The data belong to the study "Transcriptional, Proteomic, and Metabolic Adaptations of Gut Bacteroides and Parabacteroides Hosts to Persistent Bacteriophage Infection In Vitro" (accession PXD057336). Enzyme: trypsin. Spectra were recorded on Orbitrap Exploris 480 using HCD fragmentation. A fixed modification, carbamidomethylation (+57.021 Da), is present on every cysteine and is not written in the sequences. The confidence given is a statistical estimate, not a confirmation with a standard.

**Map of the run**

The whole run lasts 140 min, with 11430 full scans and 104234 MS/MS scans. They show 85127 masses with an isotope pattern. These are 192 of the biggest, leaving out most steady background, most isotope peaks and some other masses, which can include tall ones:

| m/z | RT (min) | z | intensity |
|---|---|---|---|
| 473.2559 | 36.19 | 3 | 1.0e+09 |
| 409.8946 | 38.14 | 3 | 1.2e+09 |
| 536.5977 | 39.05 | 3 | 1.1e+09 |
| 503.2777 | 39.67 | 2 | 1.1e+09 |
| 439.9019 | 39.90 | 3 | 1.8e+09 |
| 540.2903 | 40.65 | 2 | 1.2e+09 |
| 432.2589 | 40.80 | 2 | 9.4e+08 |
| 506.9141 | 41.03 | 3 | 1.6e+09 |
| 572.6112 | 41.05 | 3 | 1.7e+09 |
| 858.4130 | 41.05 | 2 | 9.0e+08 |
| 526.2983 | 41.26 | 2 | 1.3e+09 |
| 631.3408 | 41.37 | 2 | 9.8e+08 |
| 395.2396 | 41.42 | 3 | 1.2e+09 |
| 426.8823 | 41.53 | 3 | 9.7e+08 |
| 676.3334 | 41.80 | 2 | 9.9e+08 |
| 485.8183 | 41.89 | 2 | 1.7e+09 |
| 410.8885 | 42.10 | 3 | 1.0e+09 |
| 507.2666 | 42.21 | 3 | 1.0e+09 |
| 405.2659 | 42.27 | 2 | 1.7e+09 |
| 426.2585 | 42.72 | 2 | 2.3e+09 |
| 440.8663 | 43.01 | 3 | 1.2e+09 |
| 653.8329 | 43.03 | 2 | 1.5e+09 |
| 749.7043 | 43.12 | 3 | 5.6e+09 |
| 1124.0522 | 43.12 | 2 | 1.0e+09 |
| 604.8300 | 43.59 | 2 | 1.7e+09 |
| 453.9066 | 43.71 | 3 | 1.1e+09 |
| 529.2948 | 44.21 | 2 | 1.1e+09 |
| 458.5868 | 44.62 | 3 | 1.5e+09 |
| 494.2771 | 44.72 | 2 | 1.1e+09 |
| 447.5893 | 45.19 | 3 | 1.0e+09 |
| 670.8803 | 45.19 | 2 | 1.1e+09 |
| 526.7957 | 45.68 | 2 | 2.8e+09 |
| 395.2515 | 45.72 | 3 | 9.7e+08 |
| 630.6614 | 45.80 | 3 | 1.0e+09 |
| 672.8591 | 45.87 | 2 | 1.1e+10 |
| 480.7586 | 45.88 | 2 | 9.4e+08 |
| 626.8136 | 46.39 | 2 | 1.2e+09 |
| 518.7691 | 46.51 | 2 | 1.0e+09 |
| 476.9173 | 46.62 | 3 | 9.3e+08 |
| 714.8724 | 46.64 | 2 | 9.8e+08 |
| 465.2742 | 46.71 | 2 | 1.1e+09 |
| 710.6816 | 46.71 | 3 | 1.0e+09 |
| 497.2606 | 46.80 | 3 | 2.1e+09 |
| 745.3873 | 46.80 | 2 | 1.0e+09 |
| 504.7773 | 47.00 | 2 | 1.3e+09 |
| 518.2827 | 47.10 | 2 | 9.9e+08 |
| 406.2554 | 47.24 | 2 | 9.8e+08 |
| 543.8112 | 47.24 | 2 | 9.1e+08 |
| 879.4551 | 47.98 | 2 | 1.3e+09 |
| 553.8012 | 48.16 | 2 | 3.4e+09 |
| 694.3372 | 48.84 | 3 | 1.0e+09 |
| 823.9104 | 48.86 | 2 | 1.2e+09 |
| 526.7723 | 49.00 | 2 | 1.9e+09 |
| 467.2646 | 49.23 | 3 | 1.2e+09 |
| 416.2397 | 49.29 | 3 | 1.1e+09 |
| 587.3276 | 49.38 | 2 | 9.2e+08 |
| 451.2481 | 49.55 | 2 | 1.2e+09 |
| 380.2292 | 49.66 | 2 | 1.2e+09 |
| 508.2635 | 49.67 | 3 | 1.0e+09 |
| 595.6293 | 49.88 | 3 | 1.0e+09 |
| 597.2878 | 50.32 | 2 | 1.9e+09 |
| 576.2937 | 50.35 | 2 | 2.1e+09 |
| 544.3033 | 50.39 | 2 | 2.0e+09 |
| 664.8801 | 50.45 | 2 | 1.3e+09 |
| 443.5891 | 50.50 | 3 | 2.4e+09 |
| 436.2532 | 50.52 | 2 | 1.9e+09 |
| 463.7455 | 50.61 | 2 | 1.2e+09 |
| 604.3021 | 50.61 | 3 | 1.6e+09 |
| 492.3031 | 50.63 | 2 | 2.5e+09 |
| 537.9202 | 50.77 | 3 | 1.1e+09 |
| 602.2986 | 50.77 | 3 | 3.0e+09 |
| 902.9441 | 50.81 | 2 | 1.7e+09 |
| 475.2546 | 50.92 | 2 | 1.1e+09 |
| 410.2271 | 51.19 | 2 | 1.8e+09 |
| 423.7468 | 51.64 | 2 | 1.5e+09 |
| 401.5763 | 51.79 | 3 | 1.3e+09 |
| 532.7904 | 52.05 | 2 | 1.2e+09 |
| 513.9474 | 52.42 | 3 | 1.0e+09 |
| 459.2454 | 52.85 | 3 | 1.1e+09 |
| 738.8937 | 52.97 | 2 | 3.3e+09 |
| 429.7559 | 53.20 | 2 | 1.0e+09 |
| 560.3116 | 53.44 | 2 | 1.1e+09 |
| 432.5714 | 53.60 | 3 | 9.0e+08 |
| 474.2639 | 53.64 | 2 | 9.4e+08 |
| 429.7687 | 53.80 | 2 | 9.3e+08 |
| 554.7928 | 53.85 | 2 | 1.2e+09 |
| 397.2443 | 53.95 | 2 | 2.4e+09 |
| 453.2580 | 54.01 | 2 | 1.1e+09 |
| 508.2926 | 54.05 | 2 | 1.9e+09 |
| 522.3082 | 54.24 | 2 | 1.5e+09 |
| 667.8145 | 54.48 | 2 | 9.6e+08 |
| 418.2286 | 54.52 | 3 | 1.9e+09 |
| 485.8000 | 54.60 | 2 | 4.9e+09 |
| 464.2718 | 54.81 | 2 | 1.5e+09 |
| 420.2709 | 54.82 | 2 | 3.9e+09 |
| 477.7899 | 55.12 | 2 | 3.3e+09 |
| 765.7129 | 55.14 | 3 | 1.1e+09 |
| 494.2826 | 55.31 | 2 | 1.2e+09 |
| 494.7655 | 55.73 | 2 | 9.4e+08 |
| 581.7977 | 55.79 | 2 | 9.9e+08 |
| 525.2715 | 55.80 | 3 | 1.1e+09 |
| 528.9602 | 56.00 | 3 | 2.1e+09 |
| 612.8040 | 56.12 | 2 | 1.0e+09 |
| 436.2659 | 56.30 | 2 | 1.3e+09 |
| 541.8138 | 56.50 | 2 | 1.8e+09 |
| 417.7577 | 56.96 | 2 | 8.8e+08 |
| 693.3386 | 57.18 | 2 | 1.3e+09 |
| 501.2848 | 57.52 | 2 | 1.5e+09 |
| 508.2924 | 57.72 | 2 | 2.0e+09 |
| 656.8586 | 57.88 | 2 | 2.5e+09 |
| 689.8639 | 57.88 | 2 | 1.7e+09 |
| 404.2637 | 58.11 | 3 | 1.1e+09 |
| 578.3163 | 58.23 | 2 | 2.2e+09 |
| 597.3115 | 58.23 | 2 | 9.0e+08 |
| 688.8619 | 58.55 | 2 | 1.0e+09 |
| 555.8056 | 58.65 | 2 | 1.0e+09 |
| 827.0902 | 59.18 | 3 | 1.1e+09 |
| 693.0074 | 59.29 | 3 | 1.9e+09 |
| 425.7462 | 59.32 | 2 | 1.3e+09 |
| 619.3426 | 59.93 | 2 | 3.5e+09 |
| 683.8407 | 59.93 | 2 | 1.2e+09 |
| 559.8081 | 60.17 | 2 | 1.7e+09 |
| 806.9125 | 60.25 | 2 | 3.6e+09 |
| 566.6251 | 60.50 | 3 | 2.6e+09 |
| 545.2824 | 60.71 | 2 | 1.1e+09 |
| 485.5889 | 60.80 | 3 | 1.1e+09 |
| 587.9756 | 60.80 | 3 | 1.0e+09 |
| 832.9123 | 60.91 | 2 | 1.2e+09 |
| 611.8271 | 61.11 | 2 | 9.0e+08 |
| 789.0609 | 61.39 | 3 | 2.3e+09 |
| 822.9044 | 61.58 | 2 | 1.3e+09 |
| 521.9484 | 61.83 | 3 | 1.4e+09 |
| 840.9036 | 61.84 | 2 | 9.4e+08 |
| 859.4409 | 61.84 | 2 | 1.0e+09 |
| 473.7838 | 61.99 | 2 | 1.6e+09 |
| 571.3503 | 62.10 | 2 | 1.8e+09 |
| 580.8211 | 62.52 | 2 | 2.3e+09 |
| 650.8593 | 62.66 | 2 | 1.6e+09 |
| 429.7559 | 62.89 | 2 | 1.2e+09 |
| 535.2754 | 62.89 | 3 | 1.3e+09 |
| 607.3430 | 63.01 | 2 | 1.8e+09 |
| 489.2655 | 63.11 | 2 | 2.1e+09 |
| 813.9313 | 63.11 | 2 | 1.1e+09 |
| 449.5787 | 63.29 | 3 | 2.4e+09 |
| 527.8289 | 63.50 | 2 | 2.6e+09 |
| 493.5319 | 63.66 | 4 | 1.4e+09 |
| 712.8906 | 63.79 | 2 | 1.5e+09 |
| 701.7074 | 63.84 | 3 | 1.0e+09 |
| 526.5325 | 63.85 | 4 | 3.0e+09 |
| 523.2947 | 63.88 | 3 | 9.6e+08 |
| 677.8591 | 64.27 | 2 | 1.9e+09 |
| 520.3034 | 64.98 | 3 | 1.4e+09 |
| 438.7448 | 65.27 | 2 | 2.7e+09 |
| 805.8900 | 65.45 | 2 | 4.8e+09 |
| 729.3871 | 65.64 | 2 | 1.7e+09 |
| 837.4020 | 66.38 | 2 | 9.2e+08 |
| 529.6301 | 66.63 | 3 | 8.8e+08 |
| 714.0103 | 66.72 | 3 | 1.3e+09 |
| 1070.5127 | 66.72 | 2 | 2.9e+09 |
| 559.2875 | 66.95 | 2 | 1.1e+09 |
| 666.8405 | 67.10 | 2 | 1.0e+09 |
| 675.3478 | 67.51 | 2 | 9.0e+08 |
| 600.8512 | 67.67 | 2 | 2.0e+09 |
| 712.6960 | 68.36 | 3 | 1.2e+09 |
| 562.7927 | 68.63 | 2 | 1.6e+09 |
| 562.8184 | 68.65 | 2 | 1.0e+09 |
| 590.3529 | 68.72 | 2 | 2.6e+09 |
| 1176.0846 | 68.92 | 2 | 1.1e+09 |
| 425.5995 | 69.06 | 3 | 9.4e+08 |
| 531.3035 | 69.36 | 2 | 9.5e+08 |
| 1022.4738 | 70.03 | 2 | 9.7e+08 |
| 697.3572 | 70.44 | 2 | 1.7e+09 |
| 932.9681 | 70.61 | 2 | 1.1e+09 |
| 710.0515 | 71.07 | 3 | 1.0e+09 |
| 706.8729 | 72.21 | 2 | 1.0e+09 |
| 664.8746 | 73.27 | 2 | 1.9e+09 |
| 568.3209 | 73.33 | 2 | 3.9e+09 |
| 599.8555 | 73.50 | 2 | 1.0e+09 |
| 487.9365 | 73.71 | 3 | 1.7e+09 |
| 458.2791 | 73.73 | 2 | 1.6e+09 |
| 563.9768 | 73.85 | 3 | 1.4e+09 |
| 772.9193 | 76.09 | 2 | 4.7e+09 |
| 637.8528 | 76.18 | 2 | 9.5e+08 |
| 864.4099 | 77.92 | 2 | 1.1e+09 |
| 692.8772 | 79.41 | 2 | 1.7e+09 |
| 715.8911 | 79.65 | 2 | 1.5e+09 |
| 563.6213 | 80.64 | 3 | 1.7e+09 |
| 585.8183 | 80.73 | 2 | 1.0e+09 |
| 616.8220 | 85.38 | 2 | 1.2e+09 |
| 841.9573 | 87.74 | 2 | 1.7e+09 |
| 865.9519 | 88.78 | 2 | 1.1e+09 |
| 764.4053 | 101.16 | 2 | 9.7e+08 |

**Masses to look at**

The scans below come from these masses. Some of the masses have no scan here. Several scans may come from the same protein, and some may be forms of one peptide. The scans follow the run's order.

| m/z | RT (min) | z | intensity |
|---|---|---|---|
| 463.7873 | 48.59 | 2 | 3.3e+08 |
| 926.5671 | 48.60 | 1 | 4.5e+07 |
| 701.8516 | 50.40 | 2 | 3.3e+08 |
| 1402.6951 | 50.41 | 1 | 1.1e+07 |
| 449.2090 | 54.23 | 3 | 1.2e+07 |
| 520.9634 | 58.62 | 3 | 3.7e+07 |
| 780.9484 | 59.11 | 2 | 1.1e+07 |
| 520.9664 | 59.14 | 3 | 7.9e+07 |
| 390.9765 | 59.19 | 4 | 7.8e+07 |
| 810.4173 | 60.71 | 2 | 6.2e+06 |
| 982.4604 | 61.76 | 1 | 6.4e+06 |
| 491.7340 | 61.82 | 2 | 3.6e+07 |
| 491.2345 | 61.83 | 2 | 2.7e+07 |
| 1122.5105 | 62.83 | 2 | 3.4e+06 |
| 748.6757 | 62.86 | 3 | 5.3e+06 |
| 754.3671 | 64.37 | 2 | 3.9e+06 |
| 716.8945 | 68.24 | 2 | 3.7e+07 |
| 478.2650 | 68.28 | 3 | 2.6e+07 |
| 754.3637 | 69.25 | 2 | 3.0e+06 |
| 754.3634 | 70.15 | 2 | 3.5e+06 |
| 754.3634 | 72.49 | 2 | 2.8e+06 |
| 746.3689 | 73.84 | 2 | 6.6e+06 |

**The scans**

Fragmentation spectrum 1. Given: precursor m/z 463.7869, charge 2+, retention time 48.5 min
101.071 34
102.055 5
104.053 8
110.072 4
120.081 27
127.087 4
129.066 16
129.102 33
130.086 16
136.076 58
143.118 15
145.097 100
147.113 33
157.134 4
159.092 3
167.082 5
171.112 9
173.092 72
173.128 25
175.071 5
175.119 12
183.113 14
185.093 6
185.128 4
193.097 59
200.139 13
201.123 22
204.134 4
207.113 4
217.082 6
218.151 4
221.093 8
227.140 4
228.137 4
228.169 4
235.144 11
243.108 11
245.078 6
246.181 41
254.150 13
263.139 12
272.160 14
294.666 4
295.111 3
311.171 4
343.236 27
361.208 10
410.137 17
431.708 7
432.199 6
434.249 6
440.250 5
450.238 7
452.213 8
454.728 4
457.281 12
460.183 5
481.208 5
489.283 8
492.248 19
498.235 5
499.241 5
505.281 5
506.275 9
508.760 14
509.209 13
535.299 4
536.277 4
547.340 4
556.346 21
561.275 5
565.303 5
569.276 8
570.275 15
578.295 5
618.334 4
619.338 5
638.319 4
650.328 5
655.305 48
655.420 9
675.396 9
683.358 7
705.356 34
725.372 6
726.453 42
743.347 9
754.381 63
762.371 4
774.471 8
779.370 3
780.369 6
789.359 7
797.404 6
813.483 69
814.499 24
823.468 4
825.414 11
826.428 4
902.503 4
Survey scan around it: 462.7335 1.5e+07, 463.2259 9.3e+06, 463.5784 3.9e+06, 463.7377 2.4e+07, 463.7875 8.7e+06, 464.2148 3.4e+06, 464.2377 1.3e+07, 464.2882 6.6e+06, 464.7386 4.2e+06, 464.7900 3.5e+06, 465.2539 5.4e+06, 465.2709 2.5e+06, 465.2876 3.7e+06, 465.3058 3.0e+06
Putative peptide: ISAVVNPVK [very strong]
Fragment matches: 129.10: y(1)-H2O; 130.09: y(1)-NH3; 147.11: y(1); 173.13: a(2); 183.11: b(2)-H2O; 201.12: b(2); 228.17: y(2)-H2O; 246.18: y(2); 254.15: b(3)-H2O; 272.16: b(3); 311.17: int VNP; 343.24: y(3); 440.25: y(4)-NH3; 457.28: y(4); 556.35: y(5); 655.42: y(6); 726.45: y(7); 813.48: y(8)
Probable second peptide in the scan: TAVYMDVK, charge 2, m/z 463.74; its peaks: 173.09: b(2); 361.21: y(3); 492.25: y(4); 754.38: y(6); 825.41: y(7)

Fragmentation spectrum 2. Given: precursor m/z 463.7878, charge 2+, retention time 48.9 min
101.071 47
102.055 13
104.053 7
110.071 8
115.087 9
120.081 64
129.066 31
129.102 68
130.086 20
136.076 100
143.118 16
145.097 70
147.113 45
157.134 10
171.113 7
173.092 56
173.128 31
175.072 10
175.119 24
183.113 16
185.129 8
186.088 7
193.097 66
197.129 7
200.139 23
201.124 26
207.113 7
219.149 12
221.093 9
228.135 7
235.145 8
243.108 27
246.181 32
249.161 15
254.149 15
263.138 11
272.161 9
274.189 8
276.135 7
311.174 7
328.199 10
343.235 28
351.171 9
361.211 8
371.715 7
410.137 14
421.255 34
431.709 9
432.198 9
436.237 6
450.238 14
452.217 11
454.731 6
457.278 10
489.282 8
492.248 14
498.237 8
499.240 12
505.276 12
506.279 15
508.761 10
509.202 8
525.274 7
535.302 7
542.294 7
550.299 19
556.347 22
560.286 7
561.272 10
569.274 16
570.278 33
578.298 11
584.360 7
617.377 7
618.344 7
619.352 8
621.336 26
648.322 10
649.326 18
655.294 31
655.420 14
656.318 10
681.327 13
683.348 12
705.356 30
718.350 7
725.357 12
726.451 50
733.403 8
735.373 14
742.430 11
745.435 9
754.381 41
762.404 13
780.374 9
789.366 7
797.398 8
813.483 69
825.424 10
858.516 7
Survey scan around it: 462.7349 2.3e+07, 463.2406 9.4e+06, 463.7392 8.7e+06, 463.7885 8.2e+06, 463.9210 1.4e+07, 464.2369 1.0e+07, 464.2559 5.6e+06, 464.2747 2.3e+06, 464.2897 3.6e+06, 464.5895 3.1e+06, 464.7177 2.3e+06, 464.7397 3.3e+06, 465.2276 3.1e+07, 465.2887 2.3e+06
Same precursor as scan 1 and at about the same time. The peaks in common include that scan's y(1), y(2), y(3), y(4), y(5), y(6), y(7) and y(8).
Putative peptide: ISAVVNPVK [very strong]
Fragment matches: 129.10: y(1)-H2O; 130.09: y(1)-NH3; 147.11: y(1); 173.13: a(2); 183.11: b(2)-H2O; 201.12: b(2); 246.18: y(2); 254.15: b(3)-H2O; 272.16: b(3); 311.17: int VNP; 343.24: y(3); 457.28: y(4); 556.35: y(5); 655.42: y(6); 726.45: y(7); 813.48: y(8)
Probable second peptide in the scan: TAVYMDVK, charge 2, m/z 463.74; its peaks: 173.09: b(2); 361.21: y(3); 492.25: y(4); 754.38: y(6); 825.42: y(7)

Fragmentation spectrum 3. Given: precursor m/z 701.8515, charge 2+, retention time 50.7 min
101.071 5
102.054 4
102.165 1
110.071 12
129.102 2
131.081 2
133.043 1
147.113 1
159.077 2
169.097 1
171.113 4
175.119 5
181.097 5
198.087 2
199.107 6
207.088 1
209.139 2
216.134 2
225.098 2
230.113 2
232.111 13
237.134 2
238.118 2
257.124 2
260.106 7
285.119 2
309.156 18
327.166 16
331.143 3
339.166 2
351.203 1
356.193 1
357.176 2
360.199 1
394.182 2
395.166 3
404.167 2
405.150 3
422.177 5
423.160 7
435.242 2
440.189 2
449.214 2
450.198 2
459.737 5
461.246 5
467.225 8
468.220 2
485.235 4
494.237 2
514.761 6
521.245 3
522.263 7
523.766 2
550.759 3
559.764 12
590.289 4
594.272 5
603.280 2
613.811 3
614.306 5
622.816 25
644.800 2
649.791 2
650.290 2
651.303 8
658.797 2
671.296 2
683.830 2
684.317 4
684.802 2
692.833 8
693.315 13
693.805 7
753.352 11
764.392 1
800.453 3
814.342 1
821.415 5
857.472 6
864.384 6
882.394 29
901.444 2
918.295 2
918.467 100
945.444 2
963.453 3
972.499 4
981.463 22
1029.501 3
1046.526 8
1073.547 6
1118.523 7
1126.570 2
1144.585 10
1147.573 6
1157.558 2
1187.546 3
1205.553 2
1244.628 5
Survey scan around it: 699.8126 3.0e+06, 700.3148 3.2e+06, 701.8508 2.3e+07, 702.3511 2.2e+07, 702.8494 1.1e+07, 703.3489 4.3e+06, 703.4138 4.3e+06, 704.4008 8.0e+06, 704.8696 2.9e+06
Putative peptide: GTPTQPGIESPYR [very strong]
Fragment matches: 101.07: Q immonium; 102.05: E immonium; 131.08: a(2); 159.08: b(2); 175.12: y(1); 238.12: b(3)-H2O; 309.16: int PTQ-H2O; 327.17: int PTQ; 339.17: b(4)-H2O; 357.18: b(4); 459.74: y(8)++; 467.23: b(5)-H2O; 485.24: b(5); 514.76: y(9)-H2O++; 522.26: y(4); 523.77: y(9)++; 613.81: y(11)-H2O++; 614.31: y(11)-NH3++; 622.82: y(11)++; 651.30: y(5); 764.39: y(6); 821.42: y(7); 901.44: y(8)-NH3; 918.47: y(8); 1029.50: y(9)-NH3; 1046.53: y(9); 1147.57: y(10); 1244.63: y(11)

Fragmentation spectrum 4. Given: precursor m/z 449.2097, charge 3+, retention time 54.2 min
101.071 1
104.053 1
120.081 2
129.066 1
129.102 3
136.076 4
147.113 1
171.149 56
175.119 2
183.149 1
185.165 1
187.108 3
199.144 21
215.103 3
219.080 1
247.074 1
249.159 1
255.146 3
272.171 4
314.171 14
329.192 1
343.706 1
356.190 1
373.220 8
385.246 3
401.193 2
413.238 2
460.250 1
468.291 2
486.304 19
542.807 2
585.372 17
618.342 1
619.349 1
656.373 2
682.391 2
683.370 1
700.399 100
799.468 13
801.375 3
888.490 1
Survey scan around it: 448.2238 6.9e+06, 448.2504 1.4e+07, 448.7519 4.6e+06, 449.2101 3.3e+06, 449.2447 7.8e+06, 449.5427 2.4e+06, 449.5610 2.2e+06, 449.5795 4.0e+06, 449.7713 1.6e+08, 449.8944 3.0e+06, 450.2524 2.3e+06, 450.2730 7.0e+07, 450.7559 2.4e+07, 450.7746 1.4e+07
Putative peptide: IDMANPNMHFR [weak]
Fragment matches: 104.05: M immonium; 120.08: F immonium; 175.12: y(1); 401.19: y(6)++; 801.38: y(6)
Probable second peptide in the scan: VVDVLTPR, charge 2, m/z 449.77; its peaks: 199.14: b(2); 272.17: y(2); 314.17: b(3); 373.22: y(3); 413.24: b(4); 486.30: y(4); 585.37: y(5); 700.40: y(6); 799.47: y(7)

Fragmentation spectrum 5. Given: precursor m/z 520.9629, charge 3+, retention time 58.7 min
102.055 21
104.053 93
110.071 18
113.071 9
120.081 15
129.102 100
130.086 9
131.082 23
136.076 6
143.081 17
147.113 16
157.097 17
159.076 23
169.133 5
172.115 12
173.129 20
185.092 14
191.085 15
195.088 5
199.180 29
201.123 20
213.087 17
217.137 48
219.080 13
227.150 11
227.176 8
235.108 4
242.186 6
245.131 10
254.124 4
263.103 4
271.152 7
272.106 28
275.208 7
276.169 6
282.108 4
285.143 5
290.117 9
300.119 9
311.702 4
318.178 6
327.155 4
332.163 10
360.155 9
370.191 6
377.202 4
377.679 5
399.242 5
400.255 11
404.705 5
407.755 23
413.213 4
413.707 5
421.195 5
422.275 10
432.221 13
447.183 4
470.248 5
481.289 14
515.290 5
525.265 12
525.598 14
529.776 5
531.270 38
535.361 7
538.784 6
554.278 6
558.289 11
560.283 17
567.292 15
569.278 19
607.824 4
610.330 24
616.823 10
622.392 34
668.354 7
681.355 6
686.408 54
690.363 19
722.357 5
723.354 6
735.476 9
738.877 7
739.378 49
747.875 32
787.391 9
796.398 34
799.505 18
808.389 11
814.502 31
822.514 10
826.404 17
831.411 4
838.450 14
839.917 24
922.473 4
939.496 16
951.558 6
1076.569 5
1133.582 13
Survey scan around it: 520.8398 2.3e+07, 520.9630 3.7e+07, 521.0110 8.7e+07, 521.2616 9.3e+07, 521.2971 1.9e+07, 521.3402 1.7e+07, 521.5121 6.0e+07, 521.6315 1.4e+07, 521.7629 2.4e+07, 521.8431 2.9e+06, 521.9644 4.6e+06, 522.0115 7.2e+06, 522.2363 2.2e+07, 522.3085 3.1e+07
Putative peptide: NRPIEESLSLFKK [very strong]
Fragment matches: 102.06: E immonium; 120.08: F immonium; 129.10: y(1)-H2O; 130.09: y(1)-NH3; 147.11: y(1); 254.12: b(2)-NH3; 271.15: b(2); 275.21: y(2); 311.70: y(5)++; 370.19: b(6)++; 404.71: b(7)-H2O++; 413.71: b(7)++; 422.28: y(3); 470.25: b(8)++; 481.29: b(4); 515.29: precursor-NH3+++; 535.36: y(4); 610.33: b(5); 622.39: y(5); 722.36: b(6)-NH3; 735.48: y(6); 739.38: b(6); 808.39: b(7)-H2O; 822.51: y(7); 826.40: b(7); 922.47: b(8)-NH3; 939.50: b(8); 951.56: y(8)
Probable second peptide in the scan: ASMISPDFVGHTVAVHNGNK, charge 4, m/z 521.01; its peaks: 159.08: b(2); 290.12: b(3); 318.18: y(3); 432.22: y(4); 569.28: y(5); 838.45: y(8); 1133.58: y(11)

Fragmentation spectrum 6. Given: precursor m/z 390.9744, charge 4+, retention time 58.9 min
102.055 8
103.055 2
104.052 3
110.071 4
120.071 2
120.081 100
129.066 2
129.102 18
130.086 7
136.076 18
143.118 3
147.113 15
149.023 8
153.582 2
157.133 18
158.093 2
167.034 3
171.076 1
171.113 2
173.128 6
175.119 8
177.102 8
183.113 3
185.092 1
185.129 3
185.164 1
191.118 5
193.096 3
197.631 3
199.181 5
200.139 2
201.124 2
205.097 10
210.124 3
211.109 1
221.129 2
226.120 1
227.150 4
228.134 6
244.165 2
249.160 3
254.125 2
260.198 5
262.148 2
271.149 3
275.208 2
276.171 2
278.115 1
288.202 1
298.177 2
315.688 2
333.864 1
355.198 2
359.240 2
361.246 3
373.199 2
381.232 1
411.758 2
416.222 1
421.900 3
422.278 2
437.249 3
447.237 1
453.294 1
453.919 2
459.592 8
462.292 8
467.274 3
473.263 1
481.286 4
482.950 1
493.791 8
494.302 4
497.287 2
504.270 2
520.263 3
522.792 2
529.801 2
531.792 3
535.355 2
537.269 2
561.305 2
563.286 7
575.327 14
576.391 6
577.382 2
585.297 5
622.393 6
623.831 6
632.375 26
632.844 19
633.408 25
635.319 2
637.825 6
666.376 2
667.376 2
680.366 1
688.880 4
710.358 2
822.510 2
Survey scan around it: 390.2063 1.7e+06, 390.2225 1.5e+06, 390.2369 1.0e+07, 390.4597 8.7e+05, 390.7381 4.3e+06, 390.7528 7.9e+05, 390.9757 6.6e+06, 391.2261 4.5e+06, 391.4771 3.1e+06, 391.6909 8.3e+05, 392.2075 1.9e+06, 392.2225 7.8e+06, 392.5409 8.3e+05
The same neutral mass as scan 5, at another charge and at about the same time. The peaks in common include that scan's b(2), b(4), y(1), y(2), y(3), y(4), y(5) and y(7).
Putative peptide: NRPIEESLSLFKK [very strong]
Fragment matches: 102.06: E immonium; 120.08: F immonium; 129.10: y(1)-H2O; 130.09: y(1)-NH3; 147.11: y(1); 254.13: b(2)-NH3; 271.15: b(2); 275.21: y(2); 359.24: y(6)-H2O++; 411.76: y(7)++; 422.28: y(3); 453.29: a(4); 467.27: y(8)-H2O++; 481.29: b(4); 482.95: y(12)+++; 531.79: y(9)-H2O++; 535.36: y(4); 561.31: b(10)-H2O++; 622.39: y(5); 635.32: b(11)-NH3++; 822.51: y(7)

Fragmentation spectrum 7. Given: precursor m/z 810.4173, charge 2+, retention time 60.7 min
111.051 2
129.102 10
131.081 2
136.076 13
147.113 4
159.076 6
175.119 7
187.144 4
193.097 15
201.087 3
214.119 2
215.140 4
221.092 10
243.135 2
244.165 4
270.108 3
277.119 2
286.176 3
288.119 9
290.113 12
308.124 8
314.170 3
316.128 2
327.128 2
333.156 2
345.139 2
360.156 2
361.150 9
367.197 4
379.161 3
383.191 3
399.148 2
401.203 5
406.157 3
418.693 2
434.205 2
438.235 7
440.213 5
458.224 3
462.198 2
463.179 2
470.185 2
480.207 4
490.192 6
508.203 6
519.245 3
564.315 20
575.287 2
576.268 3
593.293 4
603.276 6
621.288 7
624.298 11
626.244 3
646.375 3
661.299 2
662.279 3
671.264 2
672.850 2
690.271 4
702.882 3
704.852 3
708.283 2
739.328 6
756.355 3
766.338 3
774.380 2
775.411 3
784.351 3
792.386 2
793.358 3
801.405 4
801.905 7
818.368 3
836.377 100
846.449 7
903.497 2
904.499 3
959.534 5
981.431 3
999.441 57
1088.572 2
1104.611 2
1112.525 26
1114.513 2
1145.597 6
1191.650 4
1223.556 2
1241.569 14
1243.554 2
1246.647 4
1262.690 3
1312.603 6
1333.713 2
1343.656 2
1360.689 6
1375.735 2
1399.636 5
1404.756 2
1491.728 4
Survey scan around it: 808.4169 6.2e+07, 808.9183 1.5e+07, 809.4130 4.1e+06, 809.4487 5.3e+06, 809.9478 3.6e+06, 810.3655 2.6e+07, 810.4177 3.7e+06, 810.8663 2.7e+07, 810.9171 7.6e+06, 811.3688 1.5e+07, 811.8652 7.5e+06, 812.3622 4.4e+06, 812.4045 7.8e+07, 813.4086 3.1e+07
Putative peptide: KMNTGEIAEGAMVLR [strong]
Fragment matches: 175.12: y(1); 646.38: y(6); 661.30: b(6); 774.38: b(7); 775.41: y(7); 801.41: precursor-H2O++; 801.91: precursor-NH3++; 846.45: y(8); 959.53: y(9); 1088.57: y(10); 1145.60: y(11); 1246.65: y(12); 1343.66: y(13)-NH3; 1360.69: y(13); 1491.73: y(14)
Probable second peptide in the scan: GYSAELYPDGEAGYK, charge 2, m/z 810.36; its peaks: 147.11: y(1); 221.09: b(2); 308.12: b(3); 367.20: y(3); 379.16: b(4); 438.24: y(4); 508.20: b(5); 621.29: b(6); 624.30: y(6); 739.33: y(7); 784.35: b(7); 836.38: y(8); 999.44: y(9); 1112.53: y(10); 1241.57: y(11); 1312.60: y(12); 1399.64: y(13)

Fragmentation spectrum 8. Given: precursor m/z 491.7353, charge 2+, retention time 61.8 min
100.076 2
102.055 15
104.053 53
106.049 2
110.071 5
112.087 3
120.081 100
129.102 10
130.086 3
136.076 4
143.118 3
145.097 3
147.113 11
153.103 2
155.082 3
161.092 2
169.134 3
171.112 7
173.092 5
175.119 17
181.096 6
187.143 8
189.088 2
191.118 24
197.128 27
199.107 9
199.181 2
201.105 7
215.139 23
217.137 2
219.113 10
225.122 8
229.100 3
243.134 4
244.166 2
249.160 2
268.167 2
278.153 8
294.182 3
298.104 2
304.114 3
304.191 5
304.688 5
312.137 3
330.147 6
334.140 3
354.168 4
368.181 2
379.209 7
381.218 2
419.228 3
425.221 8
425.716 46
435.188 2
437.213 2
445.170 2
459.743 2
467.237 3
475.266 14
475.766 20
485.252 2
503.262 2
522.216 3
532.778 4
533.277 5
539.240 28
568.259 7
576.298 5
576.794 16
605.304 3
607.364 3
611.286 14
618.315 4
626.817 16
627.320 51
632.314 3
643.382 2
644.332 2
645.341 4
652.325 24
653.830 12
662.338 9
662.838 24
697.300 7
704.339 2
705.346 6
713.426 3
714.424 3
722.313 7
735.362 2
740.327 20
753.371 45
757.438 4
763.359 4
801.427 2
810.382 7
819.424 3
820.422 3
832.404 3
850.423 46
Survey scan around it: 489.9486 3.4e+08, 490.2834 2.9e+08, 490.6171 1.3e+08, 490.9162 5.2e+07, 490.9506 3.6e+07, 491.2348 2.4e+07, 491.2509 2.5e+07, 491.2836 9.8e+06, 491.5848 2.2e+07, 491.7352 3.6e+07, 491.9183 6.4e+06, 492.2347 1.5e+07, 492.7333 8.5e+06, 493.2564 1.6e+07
Putative peptide: MPTICGFR with an M+1 precursor [very strong]
Fragment matches: 104.05: M immonium; 112.09: R-NH3 immonium; 120.08: F immonium; 171.11: int PT-CO; 175.12: y(1); 181.10: int PT-H2O; 187.14: int TI-CO; 197.13: int TI-H2O; 199.11: int PT; 201.11: a(2); 215.14: int TI; 229.10: b(2); 312.14: b(3)-H2O; 330.15: b(3); 368.18: y(6)-H2O++; 379.21: y(3); 425.22: b(4)-H2O; 425.72: y(7)++; 522.22: y(4)-NH3; 539.24: y(4); 652.33: y(5); 735.36: y(6)-H2O; 753.37: y(6); 850.42: y(7)

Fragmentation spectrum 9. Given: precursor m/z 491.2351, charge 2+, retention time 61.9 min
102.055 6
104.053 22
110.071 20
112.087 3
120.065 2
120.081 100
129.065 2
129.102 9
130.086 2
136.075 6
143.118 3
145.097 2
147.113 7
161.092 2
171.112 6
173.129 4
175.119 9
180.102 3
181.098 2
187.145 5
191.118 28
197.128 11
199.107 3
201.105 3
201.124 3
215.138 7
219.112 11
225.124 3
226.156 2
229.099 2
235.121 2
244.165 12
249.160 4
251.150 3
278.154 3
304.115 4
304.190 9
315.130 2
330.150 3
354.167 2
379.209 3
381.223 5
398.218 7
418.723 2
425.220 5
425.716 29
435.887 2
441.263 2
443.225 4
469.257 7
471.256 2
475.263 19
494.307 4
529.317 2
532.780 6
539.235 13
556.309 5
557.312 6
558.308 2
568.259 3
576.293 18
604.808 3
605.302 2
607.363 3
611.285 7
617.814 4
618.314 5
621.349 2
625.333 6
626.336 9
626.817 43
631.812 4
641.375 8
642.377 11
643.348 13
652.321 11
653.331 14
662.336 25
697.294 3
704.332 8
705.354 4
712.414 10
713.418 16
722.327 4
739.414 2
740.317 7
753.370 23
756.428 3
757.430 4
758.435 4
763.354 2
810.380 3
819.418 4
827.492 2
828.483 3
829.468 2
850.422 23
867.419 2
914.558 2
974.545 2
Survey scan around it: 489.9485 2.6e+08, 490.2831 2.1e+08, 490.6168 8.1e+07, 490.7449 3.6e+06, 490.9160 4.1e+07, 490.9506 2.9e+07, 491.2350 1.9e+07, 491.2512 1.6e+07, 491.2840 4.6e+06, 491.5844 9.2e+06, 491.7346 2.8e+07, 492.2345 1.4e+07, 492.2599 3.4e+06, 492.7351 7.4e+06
Putative peptide: MPTICGFR [very strong]
Fragment matches: 104.05: M immonium; 112.09: R-NH3 immonium; 120.08: F immonium; 175.12: y(1); 201.11: a(2); 229.10: b(2); 330.15: b(3); 379.21: y(3); 425.22: b(4)-H2O; 425.72: y(7)++; 443.23: b(4); 539.24: y(4); 652.32: y(5); 753.37: y(6); 850.42: y(7)
Probable second peptide in the scan: KGAEGLSIAFLHPK, charge 3, m/z 489.95; its peaks: 147.11: y(1); 244.17: y(2); 381.22: y(3); 494.31: y(4); 556.31: b(6); 641.38: y(5); 712.41: y(6); 756.43: b(8)

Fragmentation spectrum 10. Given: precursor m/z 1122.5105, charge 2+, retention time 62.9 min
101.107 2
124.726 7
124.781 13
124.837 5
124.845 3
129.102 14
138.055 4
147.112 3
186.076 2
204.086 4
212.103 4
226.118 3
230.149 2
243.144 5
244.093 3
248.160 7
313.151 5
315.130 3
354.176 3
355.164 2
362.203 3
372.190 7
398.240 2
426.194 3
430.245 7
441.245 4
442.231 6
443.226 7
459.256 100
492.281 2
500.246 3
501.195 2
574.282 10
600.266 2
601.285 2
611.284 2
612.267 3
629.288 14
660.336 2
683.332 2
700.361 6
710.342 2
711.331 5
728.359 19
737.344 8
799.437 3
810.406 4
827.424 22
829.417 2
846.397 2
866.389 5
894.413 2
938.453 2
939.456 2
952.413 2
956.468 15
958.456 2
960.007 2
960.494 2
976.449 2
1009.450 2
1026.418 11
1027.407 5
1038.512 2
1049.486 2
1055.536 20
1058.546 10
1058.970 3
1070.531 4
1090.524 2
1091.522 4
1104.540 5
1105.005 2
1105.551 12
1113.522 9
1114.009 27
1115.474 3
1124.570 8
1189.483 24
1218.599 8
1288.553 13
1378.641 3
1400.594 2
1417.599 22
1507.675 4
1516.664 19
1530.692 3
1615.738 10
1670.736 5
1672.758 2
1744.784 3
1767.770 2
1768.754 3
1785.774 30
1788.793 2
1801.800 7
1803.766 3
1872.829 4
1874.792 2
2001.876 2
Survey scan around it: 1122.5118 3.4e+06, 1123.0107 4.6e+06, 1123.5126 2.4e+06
Putative peptide: KNEAGEVVEVYCEYDPNTK [very strong]
Fragment matches: 101.11: a(1); 129.10: y(1)-H2O; 147.11: y(1); 212.10: int PN; 226.12: b(2)-NH3; 230.15: y(2)-H2O; 243.14: b(2); 244.09: int NE; 248.16: y(2); 313.15: int PNT; 315.13: int NEA; 354.18: b(3)-H2O; 355.16: b(3)-NH3; 362.20: y(3); 372.19: b(3); 426.19: b(4)-NH3; 441.25: y(4)-H2O; 442.23: y(4)-NH3; 443.23: b(4); 459.26: y(4); 500.25: b(5); 574.28: y(5); 601.29: b(11)-NH3++; 611.28: b(6)-H2O; 612.27: b(6)-NH3; 629.29: b(6); 700.36: a(7); 710.34: b(7)-H2O; 711.33: b(7)-NH3; 728.36: b(7); 737.34: y(6); 799.44: a(8); 810.41: b(8)-NH3; 827.42: b(8); 866.39: y(7); 938.45: b(9)-H2O; 939.46: b(9)-H2O isotope; 956.47: b(9); 1026.42: y(8); 1038.51: b(10)-NH3; 1055.54: b(10); 1189.48: y(9); 1218.60: b(11); 1288.55: y(10); 1378.64: b(12); 1417.60: y(11); 1507.68: b(13); 1516.66: y(12); 1615.74: y(13); 1670.74: b(14); 1744.78: y(14); 1785.77: b(15); 1801.80: y(15); 1872.83: y(16); 2001.88: y(17)

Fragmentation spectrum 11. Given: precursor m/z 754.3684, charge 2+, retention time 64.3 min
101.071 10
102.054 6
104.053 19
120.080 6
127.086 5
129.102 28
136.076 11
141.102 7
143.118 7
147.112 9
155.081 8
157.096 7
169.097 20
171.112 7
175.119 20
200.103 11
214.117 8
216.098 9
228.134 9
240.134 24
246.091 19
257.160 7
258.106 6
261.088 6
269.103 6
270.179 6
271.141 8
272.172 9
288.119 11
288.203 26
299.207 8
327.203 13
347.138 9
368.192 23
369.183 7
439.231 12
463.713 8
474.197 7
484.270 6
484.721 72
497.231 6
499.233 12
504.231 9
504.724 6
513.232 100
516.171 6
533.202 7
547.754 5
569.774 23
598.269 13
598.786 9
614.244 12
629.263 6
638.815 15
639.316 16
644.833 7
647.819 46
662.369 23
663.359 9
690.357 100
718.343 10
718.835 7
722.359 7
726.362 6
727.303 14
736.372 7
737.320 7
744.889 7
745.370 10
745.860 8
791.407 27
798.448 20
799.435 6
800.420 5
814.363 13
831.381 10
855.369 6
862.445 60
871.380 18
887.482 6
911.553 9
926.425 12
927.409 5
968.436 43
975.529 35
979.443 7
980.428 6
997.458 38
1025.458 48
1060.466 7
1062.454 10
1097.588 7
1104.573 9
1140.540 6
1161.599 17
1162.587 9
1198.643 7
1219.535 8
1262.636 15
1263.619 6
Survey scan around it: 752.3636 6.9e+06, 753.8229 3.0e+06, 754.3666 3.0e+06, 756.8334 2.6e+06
Putative peptide: MNTGEIAEGAM(ox)VLR [very strong]
Fragment matches: 102.05: E immonium; 104.05: M immonium; 175.12: y(1); 246.09: b(2); 258.11: int AEG; 288.12: int TGE; 288.20: y(2); 347.14: b(3); 516.17: b(5)-NH3; 533.20: b(5); 629.26: b(6)-NH3; 662.37: y(6); 791.41: y(7); 798.45: y(8)-CH4SO; 862.45: y(8); 975.53: y(9); 1097.59: y(11)-CH4SO; 1104.57: y(10); 1161.60: y(11); 1198.64: y(12)-CH4SO; 1262.64: y(12)

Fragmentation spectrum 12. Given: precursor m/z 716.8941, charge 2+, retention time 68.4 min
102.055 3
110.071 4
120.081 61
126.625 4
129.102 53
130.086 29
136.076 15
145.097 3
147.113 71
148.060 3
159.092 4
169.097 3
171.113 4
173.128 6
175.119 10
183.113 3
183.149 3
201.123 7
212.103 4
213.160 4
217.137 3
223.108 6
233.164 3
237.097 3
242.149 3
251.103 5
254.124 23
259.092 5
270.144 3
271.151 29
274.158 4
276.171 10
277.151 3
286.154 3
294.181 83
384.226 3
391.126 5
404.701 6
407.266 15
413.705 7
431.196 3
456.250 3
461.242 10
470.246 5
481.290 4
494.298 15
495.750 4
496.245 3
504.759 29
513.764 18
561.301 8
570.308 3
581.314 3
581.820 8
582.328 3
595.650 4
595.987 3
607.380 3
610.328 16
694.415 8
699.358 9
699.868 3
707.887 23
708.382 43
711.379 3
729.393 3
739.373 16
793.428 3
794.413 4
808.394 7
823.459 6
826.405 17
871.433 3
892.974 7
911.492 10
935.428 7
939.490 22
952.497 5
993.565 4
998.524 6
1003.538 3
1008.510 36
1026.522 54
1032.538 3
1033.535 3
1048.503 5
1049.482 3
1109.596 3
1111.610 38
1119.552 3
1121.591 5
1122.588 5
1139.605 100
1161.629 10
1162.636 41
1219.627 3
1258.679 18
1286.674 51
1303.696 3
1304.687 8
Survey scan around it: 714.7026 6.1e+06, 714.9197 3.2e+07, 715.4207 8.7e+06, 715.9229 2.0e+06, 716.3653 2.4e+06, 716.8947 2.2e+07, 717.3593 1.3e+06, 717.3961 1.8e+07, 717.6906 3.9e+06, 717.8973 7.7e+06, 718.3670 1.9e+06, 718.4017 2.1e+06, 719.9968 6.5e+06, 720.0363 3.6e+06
Against scan 5, this peptide measures about 128.09 Da lighter. Recurring here: that scan's b(4), b(5), b(6), b(7), b(7)++, b(8), b(8)++ and y(1). Shifted by that mass: scan 5's y(3) to 294.18 (y(2) here), y(4) to 407.27 (y(3) here), y(5) to 494.30 (y(4) here), y(6) to 607.38 (y(5) here), y(7) to 694.42 (y(6) here).
Putative peptide: NRPIEESLSLFK [very strong]
Fragment matches: 102.06: E immonium; 120.08: F immonium; 129.10: y(1)-H2O; 130.09: y(1)-NH3; 147.11: y(1); 173.13: int SL-CO; 183.11: int SL-H2O; 201.12: int SL; 254.12: b(2)-NH3; 259.09: int EE; 271.15: b(2); 276.17: y(2)-H2O; 277.15: y(2)-NH3; 294.18: y(2); 404.70: b(7)-H2O++; 407.27: y(3); 413.71: b(7)++; 461.24: b(8)-H2O++; 470.25: b(8)++; 481.29: b(4); 494.30: y(4); 504.76: b(9)-H2O++; 513.76: b(9)++; 561.30: b(10)-H2O++; 570.31: b(10)++; 581.82: y(10)++; 607.38: y(5); 610.33: b(5); 694.42: y(6); 707.89: precursor-H2O++; 708.38: precursor-NH3++; 711.38: a(6); 739.37: b(6); 808.39: b(7)-H2O; 823.46: y(7); 826.41: b(7); 911.49: a(8); 939.49: b(8); 952.50: y(8); 998.52: a(9); 1008.51: b(9)-H2O; 1026.52: b(9); 1111.61: a(10); 1121.59: b(10)-H2O; 1122.59: b(10)-NH3; 1139.61: b(10); 1162.64: y(10); 1258.68: a(11); 1286.67: b(11)

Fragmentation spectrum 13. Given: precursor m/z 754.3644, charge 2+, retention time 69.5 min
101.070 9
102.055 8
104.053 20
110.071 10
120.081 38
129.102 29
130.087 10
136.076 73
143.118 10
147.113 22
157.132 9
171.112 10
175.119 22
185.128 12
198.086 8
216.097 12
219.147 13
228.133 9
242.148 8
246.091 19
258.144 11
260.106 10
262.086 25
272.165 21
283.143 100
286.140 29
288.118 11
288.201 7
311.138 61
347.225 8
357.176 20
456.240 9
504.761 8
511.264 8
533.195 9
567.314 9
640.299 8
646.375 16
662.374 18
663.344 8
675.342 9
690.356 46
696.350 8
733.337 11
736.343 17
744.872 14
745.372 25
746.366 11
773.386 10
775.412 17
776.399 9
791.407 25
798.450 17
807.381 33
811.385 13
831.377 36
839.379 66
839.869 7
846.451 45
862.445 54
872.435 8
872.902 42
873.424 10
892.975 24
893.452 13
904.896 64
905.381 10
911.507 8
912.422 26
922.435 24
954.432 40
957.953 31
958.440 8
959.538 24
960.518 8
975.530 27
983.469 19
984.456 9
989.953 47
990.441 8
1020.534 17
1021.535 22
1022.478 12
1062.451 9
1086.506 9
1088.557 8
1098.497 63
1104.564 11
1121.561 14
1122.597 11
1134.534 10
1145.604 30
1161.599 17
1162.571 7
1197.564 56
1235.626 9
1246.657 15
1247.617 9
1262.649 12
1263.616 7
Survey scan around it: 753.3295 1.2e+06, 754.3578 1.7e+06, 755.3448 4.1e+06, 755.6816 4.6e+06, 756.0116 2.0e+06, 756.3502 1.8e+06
Same precursor as scan 11, but 5 min later. Recurring here: that scan's y(2), y(6), y(7), y(8), y(9), y(10), y(11) and y(12).
Putative peptide: MNTGEIAEGAM(ox)VLR [strong]
Fragment matches: 102.06: E immonium; 104.05: M immonium; 175.12: y(1); 246.09: b(2); 288.20: y(2); 533.20: b(5); 662.37: y(6); 745.37: precursor-H2O++; 773.39: y(7)-H2O; 791.41: y(7); 798.45: y(8)-CH4SO; 862.45: y(8); 975.53: y(9); 1104.56: y(10); 1161.60: y(11); 1262.65: y(12)

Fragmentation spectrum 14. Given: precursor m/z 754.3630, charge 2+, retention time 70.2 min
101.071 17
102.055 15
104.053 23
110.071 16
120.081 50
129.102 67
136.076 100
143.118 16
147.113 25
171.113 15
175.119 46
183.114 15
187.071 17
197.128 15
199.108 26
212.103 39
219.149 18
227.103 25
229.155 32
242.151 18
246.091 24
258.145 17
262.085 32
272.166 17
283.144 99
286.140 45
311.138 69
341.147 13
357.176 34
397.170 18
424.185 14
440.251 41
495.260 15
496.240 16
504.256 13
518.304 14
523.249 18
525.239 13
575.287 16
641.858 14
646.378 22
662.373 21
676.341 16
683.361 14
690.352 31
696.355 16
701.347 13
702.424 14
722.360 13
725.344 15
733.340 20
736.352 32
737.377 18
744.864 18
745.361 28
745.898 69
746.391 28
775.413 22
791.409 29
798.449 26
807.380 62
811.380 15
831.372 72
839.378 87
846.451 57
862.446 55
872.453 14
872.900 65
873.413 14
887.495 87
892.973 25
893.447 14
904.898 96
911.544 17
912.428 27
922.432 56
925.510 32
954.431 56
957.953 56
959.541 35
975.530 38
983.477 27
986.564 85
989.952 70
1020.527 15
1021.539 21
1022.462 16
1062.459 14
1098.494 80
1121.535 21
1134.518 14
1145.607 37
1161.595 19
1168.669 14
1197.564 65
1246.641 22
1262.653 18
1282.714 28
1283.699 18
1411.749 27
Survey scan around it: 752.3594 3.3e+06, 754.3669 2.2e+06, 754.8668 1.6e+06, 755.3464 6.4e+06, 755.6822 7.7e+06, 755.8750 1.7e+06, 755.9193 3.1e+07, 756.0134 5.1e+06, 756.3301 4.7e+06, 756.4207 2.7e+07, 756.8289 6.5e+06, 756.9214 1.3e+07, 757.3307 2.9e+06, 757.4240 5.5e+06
The same precursor as scan 13. Shared peaks include scan 13's b(2), y(1), y(7), y(8), y(9), y(11) and y(12).
Putative peptide: MNTGEIAEGAM(ox)VLR [weak]; M(ox)NTGEIAEGAMVLR [very weak]
The doubt is over which residue is modified.
Fragment matches for the first candidate: 102.06: E immonium; 104.05: M immonium; 175.12: y(1); 246.09: b(2); 745.36: precursor-H2O++; 791.41: y(7); 798.45: y(8)-CH4SO; 862.45: y(8); 975.53: y(9); 1161.60: y(11); 1262.65: y(12)

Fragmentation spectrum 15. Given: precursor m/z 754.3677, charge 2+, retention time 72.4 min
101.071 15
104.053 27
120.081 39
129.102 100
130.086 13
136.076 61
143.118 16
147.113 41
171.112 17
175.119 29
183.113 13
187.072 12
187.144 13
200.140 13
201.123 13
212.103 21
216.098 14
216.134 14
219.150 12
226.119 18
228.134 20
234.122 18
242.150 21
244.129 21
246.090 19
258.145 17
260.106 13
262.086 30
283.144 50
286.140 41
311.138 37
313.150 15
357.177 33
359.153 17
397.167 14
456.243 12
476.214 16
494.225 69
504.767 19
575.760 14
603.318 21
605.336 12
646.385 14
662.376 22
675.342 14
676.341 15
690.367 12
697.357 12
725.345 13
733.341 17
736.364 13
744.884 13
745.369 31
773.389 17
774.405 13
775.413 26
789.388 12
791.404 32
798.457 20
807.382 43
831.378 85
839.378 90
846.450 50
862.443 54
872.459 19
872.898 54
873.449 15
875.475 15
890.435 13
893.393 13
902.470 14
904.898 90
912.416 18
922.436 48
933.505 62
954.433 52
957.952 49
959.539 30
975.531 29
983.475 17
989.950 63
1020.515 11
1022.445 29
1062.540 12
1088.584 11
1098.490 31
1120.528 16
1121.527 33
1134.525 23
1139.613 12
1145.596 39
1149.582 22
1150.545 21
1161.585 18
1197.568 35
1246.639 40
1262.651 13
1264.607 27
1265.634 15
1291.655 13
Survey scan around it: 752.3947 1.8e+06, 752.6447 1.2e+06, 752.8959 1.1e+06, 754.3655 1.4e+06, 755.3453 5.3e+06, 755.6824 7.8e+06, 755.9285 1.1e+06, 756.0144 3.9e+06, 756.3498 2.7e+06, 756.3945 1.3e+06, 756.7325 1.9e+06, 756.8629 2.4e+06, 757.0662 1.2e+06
Relative to scan 7, the neutral mass is about 112.10 Da lighter. Shared peaks include that scan's y(1), y(7), y(8), y(9), y(10), y(11) and y(12).
Putative peptide: M(ox)NTGEIAEGAMVLR [weak]; MNTGEIAEGAM(ox)VLR [very weak]
The doubt is over which residue is modified.
Fragment matches for the first candidate: 104.05: M immonium; 175.12: y(1); 262.09: b(2); 775.41: y(7); 846.45: y(8); 959.54: y(9); 1088.58: y(10); 1145.60: y(11); 1246.64: y(12)

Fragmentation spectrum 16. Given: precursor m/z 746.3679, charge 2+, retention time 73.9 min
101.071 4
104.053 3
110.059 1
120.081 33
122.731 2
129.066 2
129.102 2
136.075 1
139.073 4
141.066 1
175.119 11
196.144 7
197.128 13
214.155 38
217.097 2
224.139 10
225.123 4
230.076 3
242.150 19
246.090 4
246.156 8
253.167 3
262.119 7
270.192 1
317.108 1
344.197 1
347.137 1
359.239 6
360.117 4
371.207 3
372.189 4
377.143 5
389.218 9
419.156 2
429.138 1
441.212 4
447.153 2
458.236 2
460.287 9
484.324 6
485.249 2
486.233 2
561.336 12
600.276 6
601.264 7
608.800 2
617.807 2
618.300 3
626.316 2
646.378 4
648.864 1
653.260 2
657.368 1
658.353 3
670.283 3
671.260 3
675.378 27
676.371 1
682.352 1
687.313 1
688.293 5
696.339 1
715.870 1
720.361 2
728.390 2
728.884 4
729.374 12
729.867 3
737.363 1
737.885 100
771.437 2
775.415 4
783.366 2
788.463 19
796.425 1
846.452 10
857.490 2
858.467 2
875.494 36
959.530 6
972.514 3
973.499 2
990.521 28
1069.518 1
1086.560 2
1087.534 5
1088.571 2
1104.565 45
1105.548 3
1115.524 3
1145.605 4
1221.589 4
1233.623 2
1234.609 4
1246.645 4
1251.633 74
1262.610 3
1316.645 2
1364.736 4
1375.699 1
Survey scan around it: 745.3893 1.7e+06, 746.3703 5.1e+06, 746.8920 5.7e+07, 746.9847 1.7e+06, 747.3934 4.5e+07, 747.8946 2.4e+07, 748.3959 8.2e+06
Against scan 13, the neutral mass is about 15.99 Da lighter. Shared peaks include that scan's b(2) and y(1). Moved by the same mass: scan 13's y(6) to 646.38, y(7) to 775.42, y(8) to 846.45, y(9) to 959.53, y(10) to 1088.57.
Putative peptide: MNTGEIAEGAMVLR [strong]
Fragment matches: 104.05: M immonium; 175.12: y(1); 246.09: b(2); 270.19: y(2)-H2O; 347.14: b(3); 646.38: y(6); 737.36: precursor-H2O++; 775.42: y(7); 846.45: y(8); 959.53: y(9); 1088.57: y(10); 1145.61: y(11); 1246.65: y(12)
Probable second peptide in the scan: QLFNDSLNTTLAR, charge 2, m/z 746.89; its peaks: 242.15: b(2); 246.16: y(2); 359.24: y(3); 389.22: b(3); 460.29: y(4); 561.34: y(5); 675.38: y(6); 788.46: y(7); 875.49: y(8); 990.52: y(9); 1104.57: y(10); 1251.63: y(11)

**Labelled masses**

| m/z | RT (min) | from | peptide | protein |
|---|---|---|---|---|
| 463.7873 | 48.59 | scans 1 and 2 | ISAVVNPVK | Glutamine--tRNA ligase (A0A3E4KQM0) |
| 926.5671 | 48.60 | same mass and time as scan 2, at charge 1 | ISAVVNPVK | Glutamine--tRNA ligase (A0A3E4KQM0) |
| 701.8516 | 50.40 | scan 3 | GTPTQPGIESPYR | Glutamine--tRNA ligase (A0A3E4KQM0) |
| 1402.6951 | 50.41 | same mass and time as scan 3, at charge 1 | GTPTQPGIESPYR | Glutamine--tRNA ligase (A0A3E4KQM0) |
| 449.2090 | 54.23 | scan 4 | IDMANPNMHFR (uncertain) | Glutamine--tRNA ligase (A0A3E4KQM0), if the peptide is right |
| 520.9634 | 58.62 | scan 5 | NRPIEESLSLFKK | Glutamine--tRNA ligase (A0A3E4KQM0) |
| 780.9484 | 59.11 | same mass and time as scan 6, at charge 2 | NRPIEESLSLFKK | Glutamine--tRNA ligase (A0A3E4KQM0) |
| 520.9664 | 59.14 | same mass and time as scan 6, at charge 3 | NRPIEESLSLFKK | Glutamine--tRNA ligase (A0A3E4KQM0) |
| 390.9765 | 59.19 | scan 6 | NRPIEESLSLFKK | Glutamine--tRNA ligase (A0A3E4KQM0) |
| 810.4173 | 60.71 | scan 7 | KMNTGEIAEGAMVLR | Glutamine--tRNA ligase (A0A3E4KQM0) |
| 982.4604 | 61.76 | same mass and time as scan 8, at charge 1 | MPTICGFR with an M+1 precursor | Glutamine--tRNA ligase (A0A3E4KQM0) |
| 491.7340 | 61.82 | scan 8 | MPTICGFR with an M+1 precursor | Glutamine--tRNA ligase (A0A3E4KQM0) |
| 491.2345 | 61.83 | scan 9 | MPTICGFR | Glutamine--tRNA ligase (A0A3E4KQM0) |
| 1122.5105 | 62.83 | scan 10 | KNEAGEVVEVYCEYDPNTK | Glutamine--tRNA ligase (A0A3E4KQM0) |
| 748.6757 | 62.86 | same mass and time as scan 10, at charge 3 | KNEAGEVVEVYCEYDPNTK | Glutamine--tRNA ligase (A0A3E4KQM0) |
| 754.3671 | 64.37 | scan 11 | MNTGEIAEGAM(ox)VLR | Glutamine--tRNA ligase (A0A3E4KQM0) |
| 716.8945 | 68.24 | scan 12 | NRPIEESLSLFK | Glutamine--tRNA ligase (A0A3E4KQM0) |
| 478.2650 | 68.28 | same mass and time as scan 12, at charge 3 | NRPIEESLSLFK | Glutamine--tRNA ligase (A0A3E4KQM0) |
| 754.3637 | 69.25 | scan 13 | MNTGEIAEGAM(ox)VLR | Glutamine--tRNA ligase (A0A3E4KQM0) |
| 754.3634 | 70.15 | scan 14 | MNTGEIAEGAM(ox)VLR (site uncertain) | Glutamine--tRNA ligase (A0A3E4KQM0) |
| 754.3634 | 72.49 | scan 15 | M(ox)NTGEIAEGAMVLR (site uncertain) | Glutamine--tRNA ligase (A0A3E4KQM0) |
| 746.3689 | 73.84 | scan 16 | MNTGEIAEGAMVLR | Glutamine--tRNA ligase (A0A3E4KQM0) |

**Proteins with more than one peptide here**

- Scans 1, 2, 3, 5, 6, 7, 8, 9, 10, 11, 12, 13, 14, 15 and 16: 8 peptides of Glutamine--tRNA ligase (DWX27_07830, A0A3E4KQM0, Bacteroides intestinalis). These scans cover residues 141-180, 302-309, 354-362 and 437-455 of its 579 residues. Scan 4 may belong here too.